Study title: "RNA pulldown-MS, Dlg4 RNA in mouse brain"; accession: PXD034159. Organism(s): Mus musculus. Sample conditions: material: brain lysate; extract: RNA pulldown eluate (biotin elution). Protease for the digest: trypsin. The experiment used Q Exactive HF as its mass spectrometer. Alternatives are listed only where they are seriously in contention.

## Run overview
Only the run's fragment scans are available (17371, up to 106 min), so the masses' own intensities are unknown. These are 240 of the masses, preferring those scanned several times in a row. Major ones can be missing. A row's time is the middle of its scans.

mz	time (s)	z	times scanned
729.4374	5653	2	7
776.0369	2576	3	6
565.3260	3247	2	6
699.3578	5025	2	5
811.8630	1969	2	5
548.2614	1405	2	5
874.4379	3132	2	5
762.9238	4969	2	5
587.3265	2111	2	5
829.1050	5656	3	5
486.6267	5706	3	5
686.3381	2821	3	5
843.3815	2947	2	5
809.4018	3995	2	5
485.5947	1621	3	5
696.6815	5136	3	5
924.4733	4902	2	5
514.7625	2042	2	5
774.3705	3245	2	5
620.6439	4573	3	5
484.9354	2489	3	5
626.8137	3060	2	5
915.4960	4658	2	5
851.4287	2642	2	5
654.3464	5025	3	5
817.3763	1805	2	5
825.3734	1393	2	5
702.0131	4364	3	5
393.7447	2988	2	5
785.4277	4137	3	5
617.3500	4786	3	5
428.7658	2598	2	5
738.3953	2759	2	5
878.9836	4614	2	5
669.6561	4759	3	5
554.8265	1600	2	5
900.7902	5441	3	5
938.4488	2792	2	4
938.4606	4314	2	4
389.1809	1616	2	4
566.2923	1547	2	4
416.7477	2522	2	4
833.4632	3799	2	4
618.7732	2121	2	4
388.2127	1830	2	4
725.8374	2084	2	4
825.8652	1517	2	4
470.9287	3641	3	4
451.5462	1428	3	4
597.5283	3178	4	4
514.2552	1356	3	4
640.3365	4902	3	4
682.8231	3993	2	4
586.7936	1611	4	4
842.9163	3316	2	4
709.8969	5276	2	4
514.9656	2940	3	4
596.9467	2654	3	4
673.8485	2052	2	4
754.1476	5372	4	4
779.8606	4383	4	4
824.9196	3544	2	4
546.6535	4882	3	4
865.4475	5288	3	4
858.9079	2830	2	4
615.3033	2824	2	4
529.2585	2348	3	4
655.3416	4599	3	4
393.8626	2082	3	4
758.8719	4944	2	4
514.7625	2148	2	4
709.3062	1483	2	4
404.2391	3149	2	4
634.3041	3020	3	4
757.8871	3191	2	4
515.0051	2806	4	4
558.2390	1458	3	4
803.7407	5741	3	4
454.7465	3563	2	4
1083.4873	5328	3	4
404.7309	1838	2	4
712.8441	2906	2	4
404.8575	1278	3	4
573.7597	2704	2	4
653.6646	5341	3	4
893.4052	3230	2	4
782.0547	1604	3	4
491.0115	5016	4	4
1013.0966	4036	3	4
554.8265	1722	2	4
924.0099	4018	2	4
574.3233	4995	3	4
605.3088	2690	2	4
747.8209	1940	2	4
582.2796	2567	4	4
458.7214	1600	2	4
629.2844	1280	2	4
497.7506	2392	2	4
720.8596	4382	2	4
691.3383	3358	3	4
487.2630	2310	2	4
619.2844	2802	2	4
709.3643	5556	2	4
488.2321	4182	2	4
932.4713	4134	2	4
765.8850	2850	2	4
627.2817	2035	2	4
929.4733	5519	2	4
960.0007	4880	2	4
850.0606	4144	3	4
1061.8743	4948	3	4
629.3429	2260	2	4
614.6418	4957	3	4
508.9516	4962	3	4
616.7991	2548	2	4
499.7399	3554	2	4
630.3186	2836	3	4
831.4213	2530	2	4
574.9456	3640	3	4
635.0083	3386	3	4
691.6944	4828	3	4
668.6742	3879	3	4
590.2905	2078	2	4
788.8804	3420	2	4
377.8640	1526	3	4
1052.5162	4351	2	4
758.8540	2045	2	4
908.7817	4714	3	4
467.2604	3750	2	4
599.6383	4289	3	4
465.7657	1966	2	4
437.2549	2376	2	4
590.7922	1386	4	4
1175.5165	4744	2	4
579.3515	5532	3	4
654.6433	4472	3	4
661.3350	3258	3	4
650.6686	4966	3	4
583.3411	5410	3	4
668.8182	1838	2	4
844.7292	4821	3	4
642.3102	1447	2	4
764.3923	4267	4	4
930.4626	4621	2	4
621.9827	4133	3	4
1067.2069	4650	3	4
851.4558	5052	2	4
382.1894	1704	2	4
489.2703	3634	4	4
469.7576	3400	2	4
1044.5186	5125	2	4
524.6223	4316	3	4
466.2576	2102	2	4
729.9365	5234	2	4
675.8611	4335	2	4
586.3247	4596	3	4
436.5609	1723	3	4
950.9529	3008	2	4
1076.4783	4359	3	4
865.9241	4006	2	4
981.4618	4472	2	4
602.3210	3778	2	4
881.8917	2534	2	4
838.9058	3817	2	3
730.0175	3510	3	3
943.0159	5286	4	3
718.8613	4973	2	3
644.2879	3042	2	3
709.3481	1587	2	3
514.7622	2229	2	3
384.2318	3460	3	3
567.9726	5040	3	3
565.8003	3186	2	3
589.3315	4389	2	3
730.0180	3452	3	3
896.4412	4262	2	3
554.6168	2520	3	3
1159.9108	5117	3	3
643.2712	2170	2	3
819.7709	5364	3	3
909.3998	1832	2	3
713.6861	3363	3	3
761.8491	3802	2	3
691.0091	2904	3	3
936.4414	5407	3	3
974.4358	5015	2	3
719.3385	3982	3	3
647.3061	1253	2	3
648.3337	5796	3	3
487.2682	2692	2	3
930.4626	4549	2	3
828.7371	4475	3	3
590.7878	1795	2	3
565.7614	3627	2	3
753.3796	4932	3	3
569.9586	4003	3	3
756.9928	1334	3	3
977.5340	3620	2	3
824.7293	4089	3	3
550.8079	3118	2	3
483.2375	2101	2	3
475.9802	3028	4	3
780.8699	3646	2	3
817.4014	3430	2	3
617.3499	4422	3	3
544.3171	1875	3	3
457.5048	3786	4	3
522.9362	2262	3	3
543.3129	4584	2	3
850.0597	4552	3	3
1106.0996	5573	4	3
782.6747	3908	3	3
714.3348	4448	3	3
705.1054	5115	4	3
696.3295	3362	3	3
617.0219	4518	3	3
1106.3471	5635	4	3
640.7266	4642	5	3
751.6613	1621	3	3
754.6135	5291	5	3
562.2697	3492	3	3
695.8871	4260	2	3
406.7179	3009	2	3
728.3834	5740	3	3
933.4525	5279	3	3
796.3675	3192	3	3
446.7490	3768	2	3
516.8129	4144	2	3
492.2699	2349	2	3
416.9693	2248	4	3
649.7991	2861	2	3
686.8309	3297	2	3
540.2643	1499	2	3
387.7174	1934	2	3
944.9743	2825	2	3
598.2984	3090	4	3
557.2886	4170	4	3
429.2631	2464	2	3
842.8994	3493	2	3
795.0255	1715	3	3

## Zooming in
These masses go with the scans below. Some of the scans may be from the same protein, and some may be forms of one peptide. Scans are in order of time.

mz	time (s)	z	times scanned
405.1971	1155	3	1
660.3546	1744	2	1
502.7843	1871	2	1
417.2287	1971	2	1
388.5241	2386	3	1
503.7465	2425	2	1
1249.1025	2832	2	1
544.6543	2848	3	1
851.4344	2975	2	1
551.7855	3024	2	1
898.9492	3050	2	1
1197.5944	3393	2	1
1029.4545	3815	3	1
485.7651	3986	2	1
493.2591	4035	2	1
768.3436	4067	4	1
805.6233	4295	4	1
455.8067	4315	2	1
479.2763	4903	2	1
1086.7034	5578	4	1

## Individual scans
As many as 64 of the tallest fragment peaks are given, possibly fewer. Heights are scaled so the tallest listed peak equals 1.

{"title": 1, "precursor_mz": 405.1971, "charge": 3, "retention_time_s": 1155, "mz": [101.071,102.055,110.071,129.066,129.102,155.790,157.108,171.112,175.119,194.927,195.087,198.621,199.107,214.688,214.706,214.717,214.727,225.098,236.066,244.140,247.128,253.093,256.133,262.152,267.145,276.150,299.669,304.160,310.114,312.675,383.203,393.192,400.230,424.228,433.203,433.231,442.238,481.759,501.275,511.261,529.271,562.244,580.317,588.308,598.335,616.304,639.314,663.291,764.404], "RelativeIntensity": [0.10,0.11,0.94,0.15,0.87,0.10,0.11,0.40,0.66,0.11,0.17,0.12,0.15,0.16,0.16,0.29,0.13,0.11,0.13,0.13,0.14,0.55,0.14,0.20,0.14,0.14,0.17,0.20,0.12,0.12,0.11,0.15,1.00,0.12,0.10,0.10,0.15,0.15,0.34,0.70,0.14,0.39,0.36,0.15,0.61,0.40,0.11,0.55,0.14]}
Peptide candidates: {"HGDKLTEEER": 0.99}
Protein: Dystonin (Dst, Q91ZU6)
Peaks accounted for: 110.071 immonium H, 175.119 y1, 663.291 y5, 562.244 y4, 304.160 y2, 195.087 b2, 276.150 b5^2, 267.145 b5-18^2, 310.114 b3, 102.055 immonium E, 157.108 y1-18, 433.203 y3
Further peaks fit a co-eluting peptide: RSPTSSPTPQR (3+, m/z 405.21): 244.140 b2, 400.230 y3, 442.238 b4, 501.275 y4, 529.271 b5, 616.304 b6

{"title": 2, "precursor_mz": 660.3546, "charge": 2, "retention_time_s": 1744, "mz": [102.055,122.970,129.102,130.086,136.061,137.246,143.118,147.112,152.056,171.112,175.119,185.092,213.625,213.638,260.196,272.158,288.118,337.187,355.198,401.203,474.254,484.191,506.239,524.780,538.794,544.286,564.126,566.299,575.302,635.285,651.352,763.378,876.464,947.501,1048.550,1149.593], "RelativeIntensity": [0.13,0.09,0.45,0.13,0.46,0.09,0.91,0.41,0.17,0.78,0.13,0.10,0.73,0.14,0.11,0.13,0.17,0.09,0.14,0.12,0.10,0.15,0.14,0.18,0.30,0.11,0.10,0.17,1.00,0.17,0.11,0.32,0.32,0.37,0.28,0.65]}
Peptide candidates: {"AVTTALKEETEK": 0.99}
Protein: Dystonin (Dst, Q91ZU6)
Peaks accounted for: 575.302 y10^2, 143.118 a2, 171.112 b2, 1149.593 y10, 129.102 y1-18, 147.112 y1, 947.501 y8, 763.378 y6, 876.464 y7, 1048.550 y9, 524.780 y9^2, 566.299 y10-18^2, 635.285 y5, 355.198 b4-18, 506.239 y4, 102.055 immonium E, 272.158 b3, 130.086 y1-17, 651.352 precursor-18^2, 474.254 y8^2

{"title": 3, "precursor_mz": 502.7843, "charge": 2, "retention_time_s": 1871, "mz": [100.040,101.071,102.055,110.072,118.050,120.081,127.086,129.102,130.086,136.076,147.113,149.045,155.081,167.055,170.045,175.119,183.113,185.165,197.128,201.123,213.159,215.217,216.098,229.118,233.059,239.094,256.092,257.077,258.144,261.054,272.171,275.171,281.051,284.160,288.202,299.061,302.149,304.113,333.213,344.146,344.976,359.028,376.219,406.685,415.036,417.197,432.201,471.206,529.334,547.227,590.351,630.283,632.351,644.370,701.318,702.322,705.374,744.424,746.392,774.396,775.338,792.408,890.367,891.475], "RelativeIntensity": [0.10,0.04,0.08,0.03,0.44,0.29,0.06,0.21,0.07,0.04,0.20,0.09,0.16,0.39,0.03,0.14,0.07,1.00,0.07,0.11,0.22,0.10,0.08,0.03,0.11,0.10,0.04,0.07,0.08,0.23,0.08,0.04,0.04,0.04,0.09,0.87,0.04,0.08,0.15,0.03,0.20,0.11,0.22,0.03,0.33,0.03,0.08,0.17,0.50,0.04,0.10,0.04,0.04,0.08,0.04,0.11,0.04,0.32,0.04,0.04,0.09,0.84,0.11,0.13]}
Peptide candidates: {"LVSDTITQK": 0.99}
Protein: Dystonin (Dst, Q91ZU6)
Peaks accounted for: 185.165 a2, 792.408 y7, 213.159 b2, 376.219 y3, 129.102 y1-18, 147.113 y1, 891.475 y8, 590.351 y5, 304.113 internal SDT, 258.144 y2-17, 130.086 y1-17, 275.171 y2, 705.374 y6, 774.396 y7-18, 101.071 immonium Q, 417.197 internal SDTI

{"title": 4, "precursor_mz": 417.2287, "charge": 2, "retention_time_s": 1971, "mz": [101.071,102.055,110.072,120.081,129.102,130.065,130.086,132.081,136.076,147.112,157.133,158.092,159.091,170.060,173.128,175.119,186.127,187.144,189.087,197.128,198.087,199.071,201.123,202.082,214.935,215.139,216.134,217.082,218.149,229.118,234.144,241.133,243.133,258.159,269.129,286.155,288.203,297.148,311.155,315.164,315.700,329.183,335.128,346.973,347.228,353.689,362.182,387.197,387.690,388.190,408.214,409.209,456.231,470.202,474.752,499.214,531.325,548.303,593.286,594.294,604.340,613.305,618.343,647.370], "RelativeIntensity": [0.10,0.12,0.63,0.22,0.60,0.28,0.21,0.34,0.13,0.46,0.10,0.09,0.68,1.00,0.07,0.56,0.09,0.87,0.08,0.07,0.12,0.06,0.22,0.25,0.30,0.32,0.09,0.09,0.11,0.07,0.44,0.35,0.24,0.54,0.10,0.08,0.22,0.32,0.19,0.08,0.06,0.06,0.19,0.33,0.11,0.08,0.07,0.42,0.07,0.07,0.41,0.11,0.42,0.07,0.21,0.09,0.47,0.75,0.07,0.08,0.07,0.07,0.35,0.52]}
Peptide candidates: {"WVSNISK": 0.98}
Protein: Dystonin (Dst, Q91ZU6)
Peaks accounted for: 548.303 y5, 159.091 immonium W, 129.102 y1-18, 258.159 a2, 647.370 y6, 147.112 y1, 234.144 y2, 130.086 y1-17, 347.228 y3, 216.134 y2-18, 315.164 internal SNI, 286.155 b2, 470.202 b4-17

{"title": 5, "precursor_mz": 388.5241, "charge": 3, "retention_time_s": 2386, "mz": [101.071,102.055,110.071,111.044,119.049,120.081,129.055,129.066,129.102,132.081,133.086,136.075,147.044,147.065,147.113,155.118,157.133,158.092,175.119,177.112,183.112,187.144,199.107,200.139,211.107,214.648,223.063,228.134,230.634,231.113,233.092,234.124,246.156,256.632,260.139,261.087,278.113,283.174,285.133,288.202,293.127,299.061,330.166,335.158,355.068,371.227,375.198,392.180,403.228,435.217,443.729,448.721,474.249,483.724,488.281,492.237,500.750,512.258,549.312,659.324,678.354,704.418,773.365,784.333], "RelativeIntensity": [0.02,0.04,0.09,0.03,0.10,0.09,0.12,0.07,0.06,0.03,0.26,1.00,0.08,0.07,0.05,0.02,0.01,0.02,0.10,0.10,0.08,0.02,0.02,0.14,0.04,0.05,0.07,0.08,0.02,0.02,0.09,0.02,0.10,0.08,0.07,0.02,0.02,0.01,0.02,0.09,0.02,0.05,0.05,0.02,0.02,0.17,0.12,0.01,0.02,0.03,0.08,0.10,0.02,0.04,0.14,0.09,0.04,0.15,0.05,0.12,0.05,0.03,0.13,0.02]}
Peptide candidates: {"YNLNFHEAR": 0.99}
Protein: Hyaluronan and proteoglycan link protein 1 (Hapln1, Q9QUP5)
Peaks accounted for: 136.075 immonium Y, 512.258 y4, 200.139 internal NL-28, 773.365 y6, 375.198 y3, 659.324 y5, 175.119 y1, 246.156 y2, 110.071 immonium H, 492.237 y8-17^2, 120.081 immonium F, 228.134 internal NL, 256.632 y4^2, 443.729 y7^2, 330.166 y5^2, 102.055 immonium E, 500.750 y8^2, 435.217 y7-17^2, 158.092 y1-17, 261.087 b2-17, 278.113 b2, 285.133 internal FH

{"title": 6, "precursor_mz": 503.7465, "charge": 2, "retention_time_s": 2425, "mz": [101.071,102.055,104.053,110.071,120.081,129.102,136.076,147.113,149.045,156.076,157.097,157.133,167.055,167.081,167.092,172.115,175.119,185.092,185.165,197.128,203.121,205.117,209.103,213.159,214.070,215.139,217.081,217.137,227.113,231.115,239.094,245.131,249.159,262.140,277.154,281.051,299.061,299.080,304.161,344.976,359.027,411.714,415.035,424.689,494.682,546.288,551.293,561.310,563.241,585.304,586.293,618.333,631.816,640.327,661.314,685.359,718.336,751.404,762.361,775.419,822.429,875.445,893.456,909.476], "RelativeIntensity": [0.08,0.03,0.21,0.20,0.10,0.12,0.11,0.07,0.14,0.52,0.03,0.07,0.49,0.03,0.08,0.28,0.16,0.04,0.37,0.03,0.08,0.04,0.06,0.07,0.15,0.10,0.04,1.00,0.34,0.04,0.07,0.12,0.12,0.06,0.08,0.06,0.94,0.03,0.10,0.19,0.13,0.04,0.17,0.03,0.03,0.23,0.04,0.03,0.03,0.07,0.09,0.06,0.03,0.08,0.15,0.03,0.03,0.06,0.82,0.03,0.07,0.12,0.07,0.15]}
Peptide candidates: unassigned

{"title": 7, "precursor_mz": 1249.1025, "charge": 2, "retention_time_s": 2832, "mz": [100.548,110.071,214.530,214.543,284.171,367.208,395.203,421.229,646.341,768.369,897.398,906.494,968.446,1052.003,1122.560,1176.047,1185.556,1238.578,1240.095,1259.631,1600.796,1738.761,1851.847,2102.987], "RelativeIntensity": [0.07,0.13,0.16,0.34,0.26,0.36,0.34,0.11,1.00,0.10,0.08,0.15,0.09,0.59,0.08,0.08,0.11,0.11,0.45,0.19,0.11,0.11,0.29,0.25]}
Peptide candidates: {"LSGHPEFEAGNVHTDFIPQHHK": 0.99}
Protein: Methylcrotonoyl-CoA carboxylase subunit alpha, mitochondrial (Mccc1, Q99MR8)
Peaks accounted for: 646.341 y5, 1052.003 y18^2, 1240.095 precursor-18^2, 367.208 a4, 395.203 b4, 1851.847 b17, 284.171 y2, 2102.987 y18, 1259.631 y10, 906.494 y7, 110.071 immonium H, 1238.578 b12, 1738.761 b16, 421.229 y3, 1600.796 y14, 768.369 b7, 968.446 b9, 1176.047 b21^2, 1122.560 y9

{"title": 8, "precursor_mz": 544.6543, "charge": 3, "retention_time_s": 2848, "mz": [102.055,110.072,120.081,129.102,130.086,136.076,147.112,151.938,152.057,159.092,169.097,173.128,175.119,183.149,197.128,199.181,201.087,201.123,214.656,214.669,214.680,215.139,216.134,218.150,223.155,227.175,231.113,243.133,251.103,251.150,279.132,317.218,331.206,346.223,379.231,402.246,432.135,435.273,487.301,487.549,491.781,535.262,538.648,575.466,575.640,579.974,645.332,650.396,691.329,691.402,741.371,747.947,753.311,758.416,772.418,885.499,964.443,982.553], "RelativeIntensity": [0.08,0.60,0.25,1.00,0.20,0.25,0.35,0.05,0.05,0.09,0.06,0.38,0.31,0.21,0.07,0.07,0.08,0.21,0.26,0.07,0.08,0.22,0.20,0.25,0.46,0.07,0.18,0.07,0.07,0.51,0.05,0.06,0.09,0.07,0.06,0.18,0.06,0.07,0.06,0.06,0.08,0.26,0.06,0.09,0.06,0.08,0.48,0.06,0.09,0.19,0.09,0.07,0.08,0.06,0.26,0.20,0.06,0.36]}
Peptide candidates: {"HLLASKPLGGLPETAK": 0.99}
Protein: Dystonin (Dst, Q91ZU6)
Peaks accounted for: 129.102 y1-18, 110.072 immonium H, 251.150 b2, 223.155 a2, 982.553 y10, 147.112 y1, 772.418 y8, 218.150 y2, 201.123 y2-17, 130.086 y1-17, 885.499 y9, 691.402 y14^2, 102.055 immonium E, 491.781 y10^2, 346.223 b3-18, 435.273 b4, 747.947 y15^2, 650.396 b6, 538.648 precursor-18^3

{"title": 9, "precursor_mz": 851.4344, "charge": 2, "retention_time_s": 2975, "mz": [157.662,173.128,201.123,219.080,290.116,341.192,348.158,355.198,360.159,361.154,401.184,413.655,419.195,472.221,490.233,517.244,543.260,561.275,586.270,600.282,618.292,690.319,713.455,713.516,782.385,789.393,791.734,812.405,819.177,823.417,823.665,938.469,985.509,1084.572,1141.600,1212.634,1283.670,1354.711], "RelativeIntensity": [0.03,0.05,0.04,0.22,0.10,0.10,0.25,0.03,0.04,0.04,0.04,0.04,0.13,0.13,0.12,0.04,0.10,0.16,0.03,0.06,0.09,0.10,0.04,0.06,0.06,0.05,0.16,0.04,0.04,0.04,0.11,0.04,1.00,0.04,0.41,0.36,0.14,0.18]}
Peptide candidates: {"SIM[+15.9949]AAAGVPVVEGYHGK": 0.99}
Protein: Methylcrotonoyl-CoA carboxylase subunit alpha, mitochondrial (Mccc1, Q99MR8)
Peaks accounted for: 985.509 y9, 1141.600 b12, 1212.634 y12, 348.158 b3, 219.080 internal M[+15.9949]A, 1354.711 y14, 561.275 b6, 1283.670 y13, 419.195 b4, 472.221 b5-18, 490.233 b5, 543.260 b6-18, 290.116 internal M[+15.9949]AA, 690.319 y6, 341.192 y3, 618.292 b7, 600.282 b7-18, 789.393 y7, 173.128 a2, 401.184 b4-18, 201.123 b2, 1084.572 y10, 361.154 internal M[+15.9949]AAA, 355.198 b4-64

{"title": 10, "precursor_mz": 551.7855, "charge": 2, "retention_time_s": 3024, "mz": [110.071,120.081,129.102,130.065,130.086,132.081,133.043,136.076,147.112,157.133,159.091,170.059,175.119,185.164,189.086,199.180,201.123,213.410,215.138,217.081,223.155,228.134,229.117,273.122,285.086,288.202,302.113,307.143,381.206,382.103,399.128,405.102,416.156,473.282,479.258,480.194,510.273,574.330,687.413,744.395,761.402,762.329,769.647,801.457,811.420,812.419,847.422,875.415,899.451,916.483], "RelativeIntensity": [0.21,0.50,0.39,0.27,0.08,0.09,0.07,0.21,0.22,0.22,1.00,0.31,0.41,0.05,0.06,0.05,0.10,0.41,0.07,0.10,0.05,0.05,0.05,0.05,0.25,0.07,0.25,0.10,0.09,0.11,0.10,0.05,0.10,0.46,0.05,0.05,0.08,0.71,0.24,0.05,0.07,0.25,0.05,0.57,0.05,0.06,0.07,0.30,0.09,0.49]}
Peptide candidates: {"WDNLTGQLR": 0.99}
Protein: Dystonin (Dst, Q91ZU6)
Peaks accounted for: 159.091 immonium W, 574.330 y5, 801.457 y7, 916.483 y8, 473.282 y4, 175.119 y1, 302.113 b2, 687.413 y6, 416.156 b3, 399.128 b3-17, 899.451 y8-17, 288.202 y2, 215.138 internal LT, 228.134 internal NL

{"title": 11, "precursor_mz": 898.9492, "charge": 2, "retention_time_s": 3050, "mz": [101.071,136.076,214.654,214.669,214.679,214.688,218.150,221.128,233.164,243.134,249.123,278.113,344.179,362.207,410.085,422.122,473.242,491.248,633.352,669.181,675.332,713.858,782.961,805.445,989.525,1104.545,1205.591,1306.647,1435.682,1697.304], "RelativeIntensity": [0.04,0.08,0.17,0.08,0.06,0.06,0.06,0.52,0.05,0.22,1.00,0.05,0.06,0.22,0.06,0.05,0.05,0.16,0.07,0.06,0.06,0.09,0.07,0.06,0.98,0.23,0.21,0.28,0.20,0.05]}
Peptide candidates: {"TFIETTDPSTASSLQAK": 0.99}
Protein: Dystonin (Dst, Q91ZU6)
Peaks accounted for: 249.123 b2, 989.525 y10, 221.128 a2, 1306.647 y13, 1104.545 y11, 243.134 internal IE, 362.207 b3, 1205.591 y12, 1435.682 y14, 491.248 b4, 633.352 y6, 805.445 y8, 675.332 b6-18, 218.150 y2, 344.179 internal IET, 473.242 b4-18, 101.071 immonium Q

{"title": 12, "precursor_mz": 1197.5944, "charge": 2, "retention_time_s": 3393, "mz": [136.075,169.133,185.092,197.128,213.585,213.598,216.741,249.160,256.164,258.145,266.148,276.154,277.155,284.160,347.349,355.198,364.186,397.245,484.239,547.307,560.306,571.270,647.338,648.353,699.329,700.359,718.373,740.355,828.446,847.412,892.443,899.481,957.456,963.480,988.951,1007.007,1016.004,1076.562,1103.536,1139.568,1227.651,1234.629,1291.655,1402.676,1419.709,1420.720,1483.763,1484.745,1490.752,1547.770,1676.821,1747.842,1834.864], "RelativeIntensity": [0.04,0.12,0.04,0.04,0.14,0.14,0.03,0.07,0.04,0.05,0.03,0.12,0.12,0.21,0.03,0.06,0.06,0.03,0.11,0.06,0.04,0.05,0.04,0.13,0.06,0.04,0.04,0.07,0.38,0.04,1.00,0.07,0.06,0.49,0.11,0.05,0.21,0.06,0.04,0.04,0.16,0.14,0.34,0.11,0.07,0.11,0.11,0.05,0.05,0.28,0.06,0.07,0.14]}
Peptide candidates: {"YLSPVSAEGAQGGTIAPM[+15.9949]TGTIEK": 0.99}
Protein: Methylcrotonoyl-CoA carboxylase subunit alpha, mitochondrial (Mccc1, Q99MR8)
Peaks accounted for: 892.443 y8, 963.480 y9, 828.446 y8-64, 1291.655 y13, 1547.770 y16, 284.160 internal SPV, 1016.004 y21^2, 1227.651 y13-64, 1834.864 y19, 1234.629 y12, 648.353 y6, 277.155 b2, 169.133 internal PV-28, 276.154 y2, 484.239 internal PVSAE, 1483.763 y16-64, 1402.676 y14-17, 1420.720 y14+i, 899.481 y9-64, 1419.709 y14, 1747.842 y18, 249.160 a2, 364.186 b3, 355.198 internal PVSA, 1676.821 y17, 1076.562 y10, 547.307 y5, 957.456 b10-18, 1490.752 y15, 258.145 y2-18, 1484.745 b16-18, 1007.007 y21-18^2, 560.306 b5, 700.359 b7-18, 718.373 b7, 197.128 internal PV, 1103.536 b11, 847.412 b8, 185.092 internal SP, 647.338 b6, 136.075 immonium Y, 397.245 internal LSPV, 266.148 internal SPV-18

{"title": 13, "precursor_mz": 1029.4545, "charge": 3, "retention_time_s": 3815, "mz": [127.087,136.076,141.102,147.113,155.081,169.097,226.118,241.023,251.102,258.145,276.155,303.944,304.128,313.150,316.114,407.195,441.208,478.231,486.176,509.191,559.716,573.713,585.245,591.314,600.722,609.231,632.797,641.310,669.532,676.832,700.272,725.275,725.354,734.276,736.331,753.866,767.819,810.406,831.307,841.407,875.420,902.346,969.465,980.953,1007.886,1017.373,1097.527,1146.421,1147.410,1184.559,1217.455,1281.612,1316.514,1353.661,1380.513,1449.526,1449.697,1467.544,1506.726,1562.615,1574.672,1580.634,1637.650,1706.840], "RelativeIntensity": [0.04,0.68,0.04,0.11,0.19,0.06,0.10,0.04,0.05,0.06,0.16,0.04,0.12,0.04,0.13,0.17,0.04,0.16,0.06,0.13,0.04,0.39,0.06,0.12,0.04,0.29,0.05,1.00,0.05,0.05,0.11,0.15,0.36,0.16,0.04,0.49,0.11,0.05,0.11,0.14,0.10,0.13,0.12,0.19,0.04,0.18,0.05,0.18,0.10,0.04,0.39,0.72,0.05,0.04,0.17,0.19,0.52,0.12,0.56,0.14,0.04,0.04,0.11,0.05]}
Peptide candidates: {"NSM[+15.9949]HVDMADEAYSIGPAPSQQSYLAMEK": 0.99}
Protein: Methylcrotonoyl-CoA carboxylase subunit alpha, mitochondrial (Mccc1, Q99MR8)
Peaks accounted for: 641.310 y11^2, 1281.612 y11, 136.076 immonium Y, 1506.726 y14, 1449.697 y13, 753.866 y14^2, 573.713 b10^2, 1217.455 b11, 725.354 y13^2, 609.231 b11^2, 155.081 internal GP, 1449.526 b13-18, 1017.373 b9, 1146.421 b10, 407.195 y3, 1380.513 b12, 478.231 y4, 734.276 b13^2, 276.155 y2, 725.275 b13-18^2, 841.407 y7, 1562.615 b14-18, 902.346 b8, 316.114 internal ADE, 509.191 b9^2, 1467.544 b13, 969.465 y8, 591.314 y5, 700.272 b6, 831.307 b7, 1637.650 b15, 147.113 y1, 226.118 internal GPA, 169.097 internal PA, 486.176 b4, 585.245 b5, 258.145 y2-18, 251.102 internal YS, 1706.840 y16, 1316.514 b12-64, 810.406 y15^2, 676.832 y12^2, 632.797 y11-17^2, 1097.527 y9, 1184.559 y10, 1580.634 b14, 127.087 internal GP-28, 313.150 internal PSQ, 600.722 b11-17^2, 441.208 internal PSQQ, 141.102 internal PA-28

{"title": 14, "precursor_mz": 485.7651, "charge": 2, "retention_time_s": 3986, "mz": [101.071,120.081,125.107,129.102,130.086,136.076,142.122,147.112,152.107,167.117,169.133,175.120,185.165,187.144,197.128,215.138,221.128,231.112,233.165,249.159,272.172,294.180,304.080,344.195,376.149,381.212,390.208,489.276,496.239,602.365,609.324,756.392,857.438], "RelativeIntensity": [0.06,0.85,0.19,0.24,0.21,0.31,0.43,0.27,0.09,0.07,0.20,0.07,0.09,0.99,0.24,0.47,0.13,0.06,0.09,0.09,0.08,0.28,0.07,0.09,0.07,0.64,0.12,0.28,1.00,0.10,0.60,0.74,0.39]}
Peptide candidates: {"LTFLN[+0.9840]SFK": 0.99}
Protein: V-type proton ATPase 116 kDa subunit a 1 (Atp6v0a1, Q9Z1G4) (or a close relative)
Peaks accounted for: 496.239 y4, 187.144 a2, 120.081 immonium F, 756.392 y6, 381.212 y3, 609.324 y5, 215.138 b2, 857.438 y7, 294.180 y2, 147.112 y1, 129.102 y1-18, 197.128 b2-18, 130.086 y1-17, 344.195 b3-18

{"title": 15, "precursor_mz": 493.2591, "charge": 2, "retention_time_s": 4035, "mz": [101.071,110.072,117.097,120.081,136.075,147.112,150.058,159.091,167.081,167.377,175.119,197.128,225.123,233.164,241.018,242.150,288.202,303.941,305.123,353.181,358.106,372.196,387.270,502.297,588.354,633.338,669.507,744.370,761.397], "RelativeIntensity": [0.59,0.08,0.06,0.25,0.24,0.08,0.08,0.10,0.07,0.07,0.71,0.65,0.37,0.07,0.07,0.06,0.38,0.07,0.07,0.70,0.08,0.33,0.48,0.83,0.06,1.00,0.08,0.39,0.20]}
Peptide candidates: {"[-17.0265]-QLQMDVIR": 0.99}
Protein: Twinfilin-1 (Twf1, Q91YR1)
Peaks accounted for: 633.338 y5, 502.297 y4, 175.119 y1, 353.181 b3, 197.128 a2, 101.071 immonium Q, 387.270 y3, 744.370 y6-17, 288.202 y2, 225.123 b2, 372.196 y6-18^2, 761.397 y6, 242.150 internal LQ

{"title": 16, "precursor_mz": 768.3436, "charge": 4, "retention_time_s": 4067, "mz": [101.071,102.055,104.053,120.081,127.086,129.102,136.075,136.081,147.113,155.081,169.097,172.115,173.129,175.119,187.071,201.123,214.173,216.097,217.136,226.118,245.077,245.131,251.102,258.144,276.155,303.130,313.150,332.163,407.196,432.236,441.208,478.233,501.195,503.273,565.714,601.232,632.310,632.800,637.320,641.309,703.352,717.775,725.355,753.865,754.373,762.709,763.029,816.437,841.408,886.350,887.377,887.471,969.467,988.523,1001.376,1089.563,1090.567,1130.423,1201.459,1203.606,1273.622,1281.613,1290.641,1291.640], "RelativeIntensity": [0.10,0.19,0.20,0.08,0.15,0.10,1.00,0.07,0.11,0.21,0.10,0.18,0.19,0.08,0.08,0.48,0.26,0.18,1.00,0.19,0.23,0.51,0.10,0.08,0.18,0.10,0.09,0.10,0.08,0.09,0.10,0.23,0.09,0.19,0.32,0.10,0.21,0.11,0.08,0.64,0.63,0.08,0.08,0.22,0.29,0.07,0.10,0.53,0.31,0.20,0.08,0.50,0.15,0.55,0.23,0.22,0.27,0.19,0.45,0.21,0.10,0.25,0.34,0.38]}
Against scan 13, the neutral mass is about 16.00 Da lighter. Recurring here: scan 13's y3, y4, y7, y8, y11, y11^2, y13^2 and y14^2. Moved by the same mass, divided by the ion's charge: scan 13's b8 to 886.350, b9 to 1001.376, b9^2 to 501.195, b10 to 1130.423, b10^2 to 565.714.
Peptide candidates: {"NSMHVDMADEAYSIGPAPSQQSYLAMEK": 0.99}
Protein: Methylcrotonoyl-CoA carboxylase subunit alpha, mitochondrial (Mccc1, Q99MR8)
Peaks accounted for: 136.075 immonium Y, 641.309 y11^2, 1201.459 b11, 565.714 b10^2, 841.408 y7, 754.373 y6, 1281.613 y11, 478.233 y4, 1001.376 b9, 753.865 y14^2, 632.310 y11-18^2, 104.053 immonium M, 886.350 b8, 226.118 internal GPA, 102.055 immonium E, 1130.423 b10, 276.155 y2, 969.467 y8, 147.113 y1, 632.800 y11-17^2, 441.208 internal PSQQ, 601.232 b11^2, 101.071 immonium Q, 129.102 y1-18, 501.195 b9^2, 313.150 internal PSQ, 725.355 y13^2, 407.196 y3, 258.144 y2-18

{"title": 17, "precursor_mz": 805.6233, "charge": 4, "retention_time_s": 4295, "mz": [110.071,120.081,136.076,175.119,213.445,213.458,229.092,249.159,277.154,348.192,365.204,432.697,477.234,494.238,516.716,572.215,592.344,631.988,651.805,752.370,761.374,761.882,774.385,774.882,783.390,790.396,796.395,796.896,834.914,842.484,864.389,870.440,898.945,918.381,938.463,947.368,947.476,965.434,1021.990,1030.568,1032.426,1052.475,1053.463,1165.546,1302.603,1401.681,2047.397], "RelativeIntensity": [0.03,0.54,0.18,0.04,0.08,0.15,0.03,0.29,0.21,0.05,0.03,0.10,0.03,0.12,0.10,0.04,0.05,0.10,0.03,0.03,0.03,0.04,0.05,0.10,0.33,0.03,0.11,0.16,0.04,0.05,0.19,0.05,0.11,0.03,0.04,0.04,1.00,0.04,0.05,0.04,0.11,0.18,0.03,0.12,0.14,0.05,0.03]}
Peptide candidates: {"IYAEDPDNNFM[+15.9949]PGAGPLVHLSTPSADMSTR": 0.99}
Protein: Methylcrotonoyl-CoA carboxylase subunit alpha, mitochondrial (Mccc1, Q99MR8)
Peaks accounted for: 947.476 y19^2, 120.081 immonium F, 249.159 a2, 277.154 b2, 864.389 y8, 1052.475 y10, 136.076 immonium Y, 1302.603 y12, 1165.546 y11, 494.238 y4, 898.945 y18^2, 1032.426 b9, 432.697 y8^2, 631.988 y19^3, 348.192 b3, 1401.681 y13, 870.440 y17^2, 175.119 y1, 834.914 y16^2, 938.463 y19-18^2, 965.434 y9, 651.805 y12^2, 918.381 b8, 477.234 b4, 110.071 immonium H, 229.092 internal NN

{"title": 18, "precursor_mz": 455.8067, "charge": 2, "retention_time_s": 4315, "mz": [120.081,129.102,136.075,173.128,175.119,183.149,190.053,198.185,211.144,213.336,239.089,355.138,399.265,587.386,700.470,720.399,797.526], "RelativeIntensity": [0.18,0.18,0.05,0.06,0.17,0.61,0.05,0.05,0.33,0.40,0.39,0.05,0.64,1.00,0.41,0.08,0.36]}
Peptide candidates: {"IPISLVLR": 0.85}
Protein: Serine/threonine-protein kinase OSR1 (Oxsr1, Q6P9R2)
Peaks accounted for: 587.386 y5, 399.265 y7^2, 183.149 a2, 700.470 y6, 797.526 y7, 211.144 b2, 175.119 y1

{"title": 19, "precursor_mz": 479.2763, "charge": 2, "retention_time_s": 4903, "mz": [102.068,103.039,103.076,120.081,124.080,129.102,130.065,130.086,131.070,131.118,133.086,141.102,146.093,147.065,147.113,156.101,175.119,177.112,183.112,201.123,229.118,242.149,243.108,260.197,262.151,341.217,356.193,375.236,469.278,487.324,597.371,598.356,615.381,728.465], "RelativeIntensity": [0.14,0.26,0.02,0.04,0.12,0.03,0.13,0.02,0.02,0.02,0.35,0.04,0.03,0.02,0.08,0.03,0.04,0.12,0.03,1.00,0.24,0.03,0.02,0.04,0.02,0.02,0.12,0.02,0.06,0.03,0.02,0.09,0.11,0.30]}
Peptide candidates: no reliable match

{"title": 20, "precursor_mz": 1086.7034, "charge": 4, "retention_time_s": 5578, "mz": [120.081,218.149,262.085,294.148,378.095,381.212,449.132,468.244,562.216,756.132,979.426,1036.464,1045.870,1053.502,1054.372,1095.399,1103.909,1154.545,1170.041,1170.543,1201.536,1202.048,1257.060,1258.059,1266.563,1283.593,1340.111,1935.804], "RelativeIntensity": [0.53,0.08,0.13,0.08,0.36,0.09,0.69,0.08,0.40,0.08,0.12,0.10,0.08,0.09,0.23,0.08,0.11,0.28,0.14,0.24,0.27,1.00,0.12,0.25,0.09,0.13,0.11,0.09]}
Peptide candidates: no reliable match

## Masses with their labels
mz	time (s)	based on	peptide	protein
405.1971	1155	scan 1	HGDKLTEEER	Dst
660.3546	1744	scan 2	AVTTALKEETEK	Dst
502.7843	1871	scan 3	LVSDTITQK	Dst
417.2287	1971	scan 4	WVSNISK	Dst
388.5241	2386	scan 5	YNLNFHEAR	Hapln1
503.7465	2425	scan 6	not assigned	-
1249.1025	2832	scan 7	LSGHPEFEAGNVHTDFIPQHHK	Mccc1
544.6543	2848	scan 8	HLLASKPLGGLPETAK	Dst
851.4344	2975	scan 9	SIM[+15.9949]AAAGVPVVEGYHGK	Mccc1
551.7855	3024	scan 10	WDNLTGQLR	Dst
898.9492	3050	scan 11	TFIETTDPSTASSLQAK	Dst
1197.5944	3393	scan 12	YLSPVSAEGAQGGTIAPM[+15.9949]TGTIEK	Mccc1
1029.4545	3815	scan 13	NSM[+15.9949]HVDMADEAYSIGPAPSQQSYLAMEK	Mccc1
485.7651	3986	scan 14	LTFLN[+0.9840]SFK	Atp6v0a1 (or a close relative)
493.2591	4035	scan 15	[-17.0265]-QLQMDVIR	Twf1
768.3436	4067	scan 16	NSMHVDMADEAYSIGPAPSQQSYLAMEK	Mccc1
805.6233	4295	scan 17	IYAEDPDNNFM[+15.9949]PGAGPLVHLSTPSADMSTR	Mccc1
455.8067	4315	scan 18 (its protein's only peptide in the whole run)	IPISLVLR	Oxsr1 (rests on one peptide)
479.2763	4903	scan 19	not assigned	-
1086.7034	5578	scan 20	not assigned	-

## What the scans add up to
- Scans 1, 2, 3, 4, 8, 10 and 11: 7 peptides of Dystonin (Dst, Q91ZU6). These scans cover residues 1451-1457, 1501-1510, 3680-3691, 4154-4170, 4648-4656, 5633-5641 and 6330-6345 of its 7393 residues.
- Scans 7, 9, 12, 13, 16 and 17: 5 peptides of Methylcrotonoyl-CoA carboxylase subunit alpha, mitochondrial (Mccc1, Q99MR8). These scans cover residues 81-108, 164-180, 382-411, 469-490 and 632-655 of its 717 residues.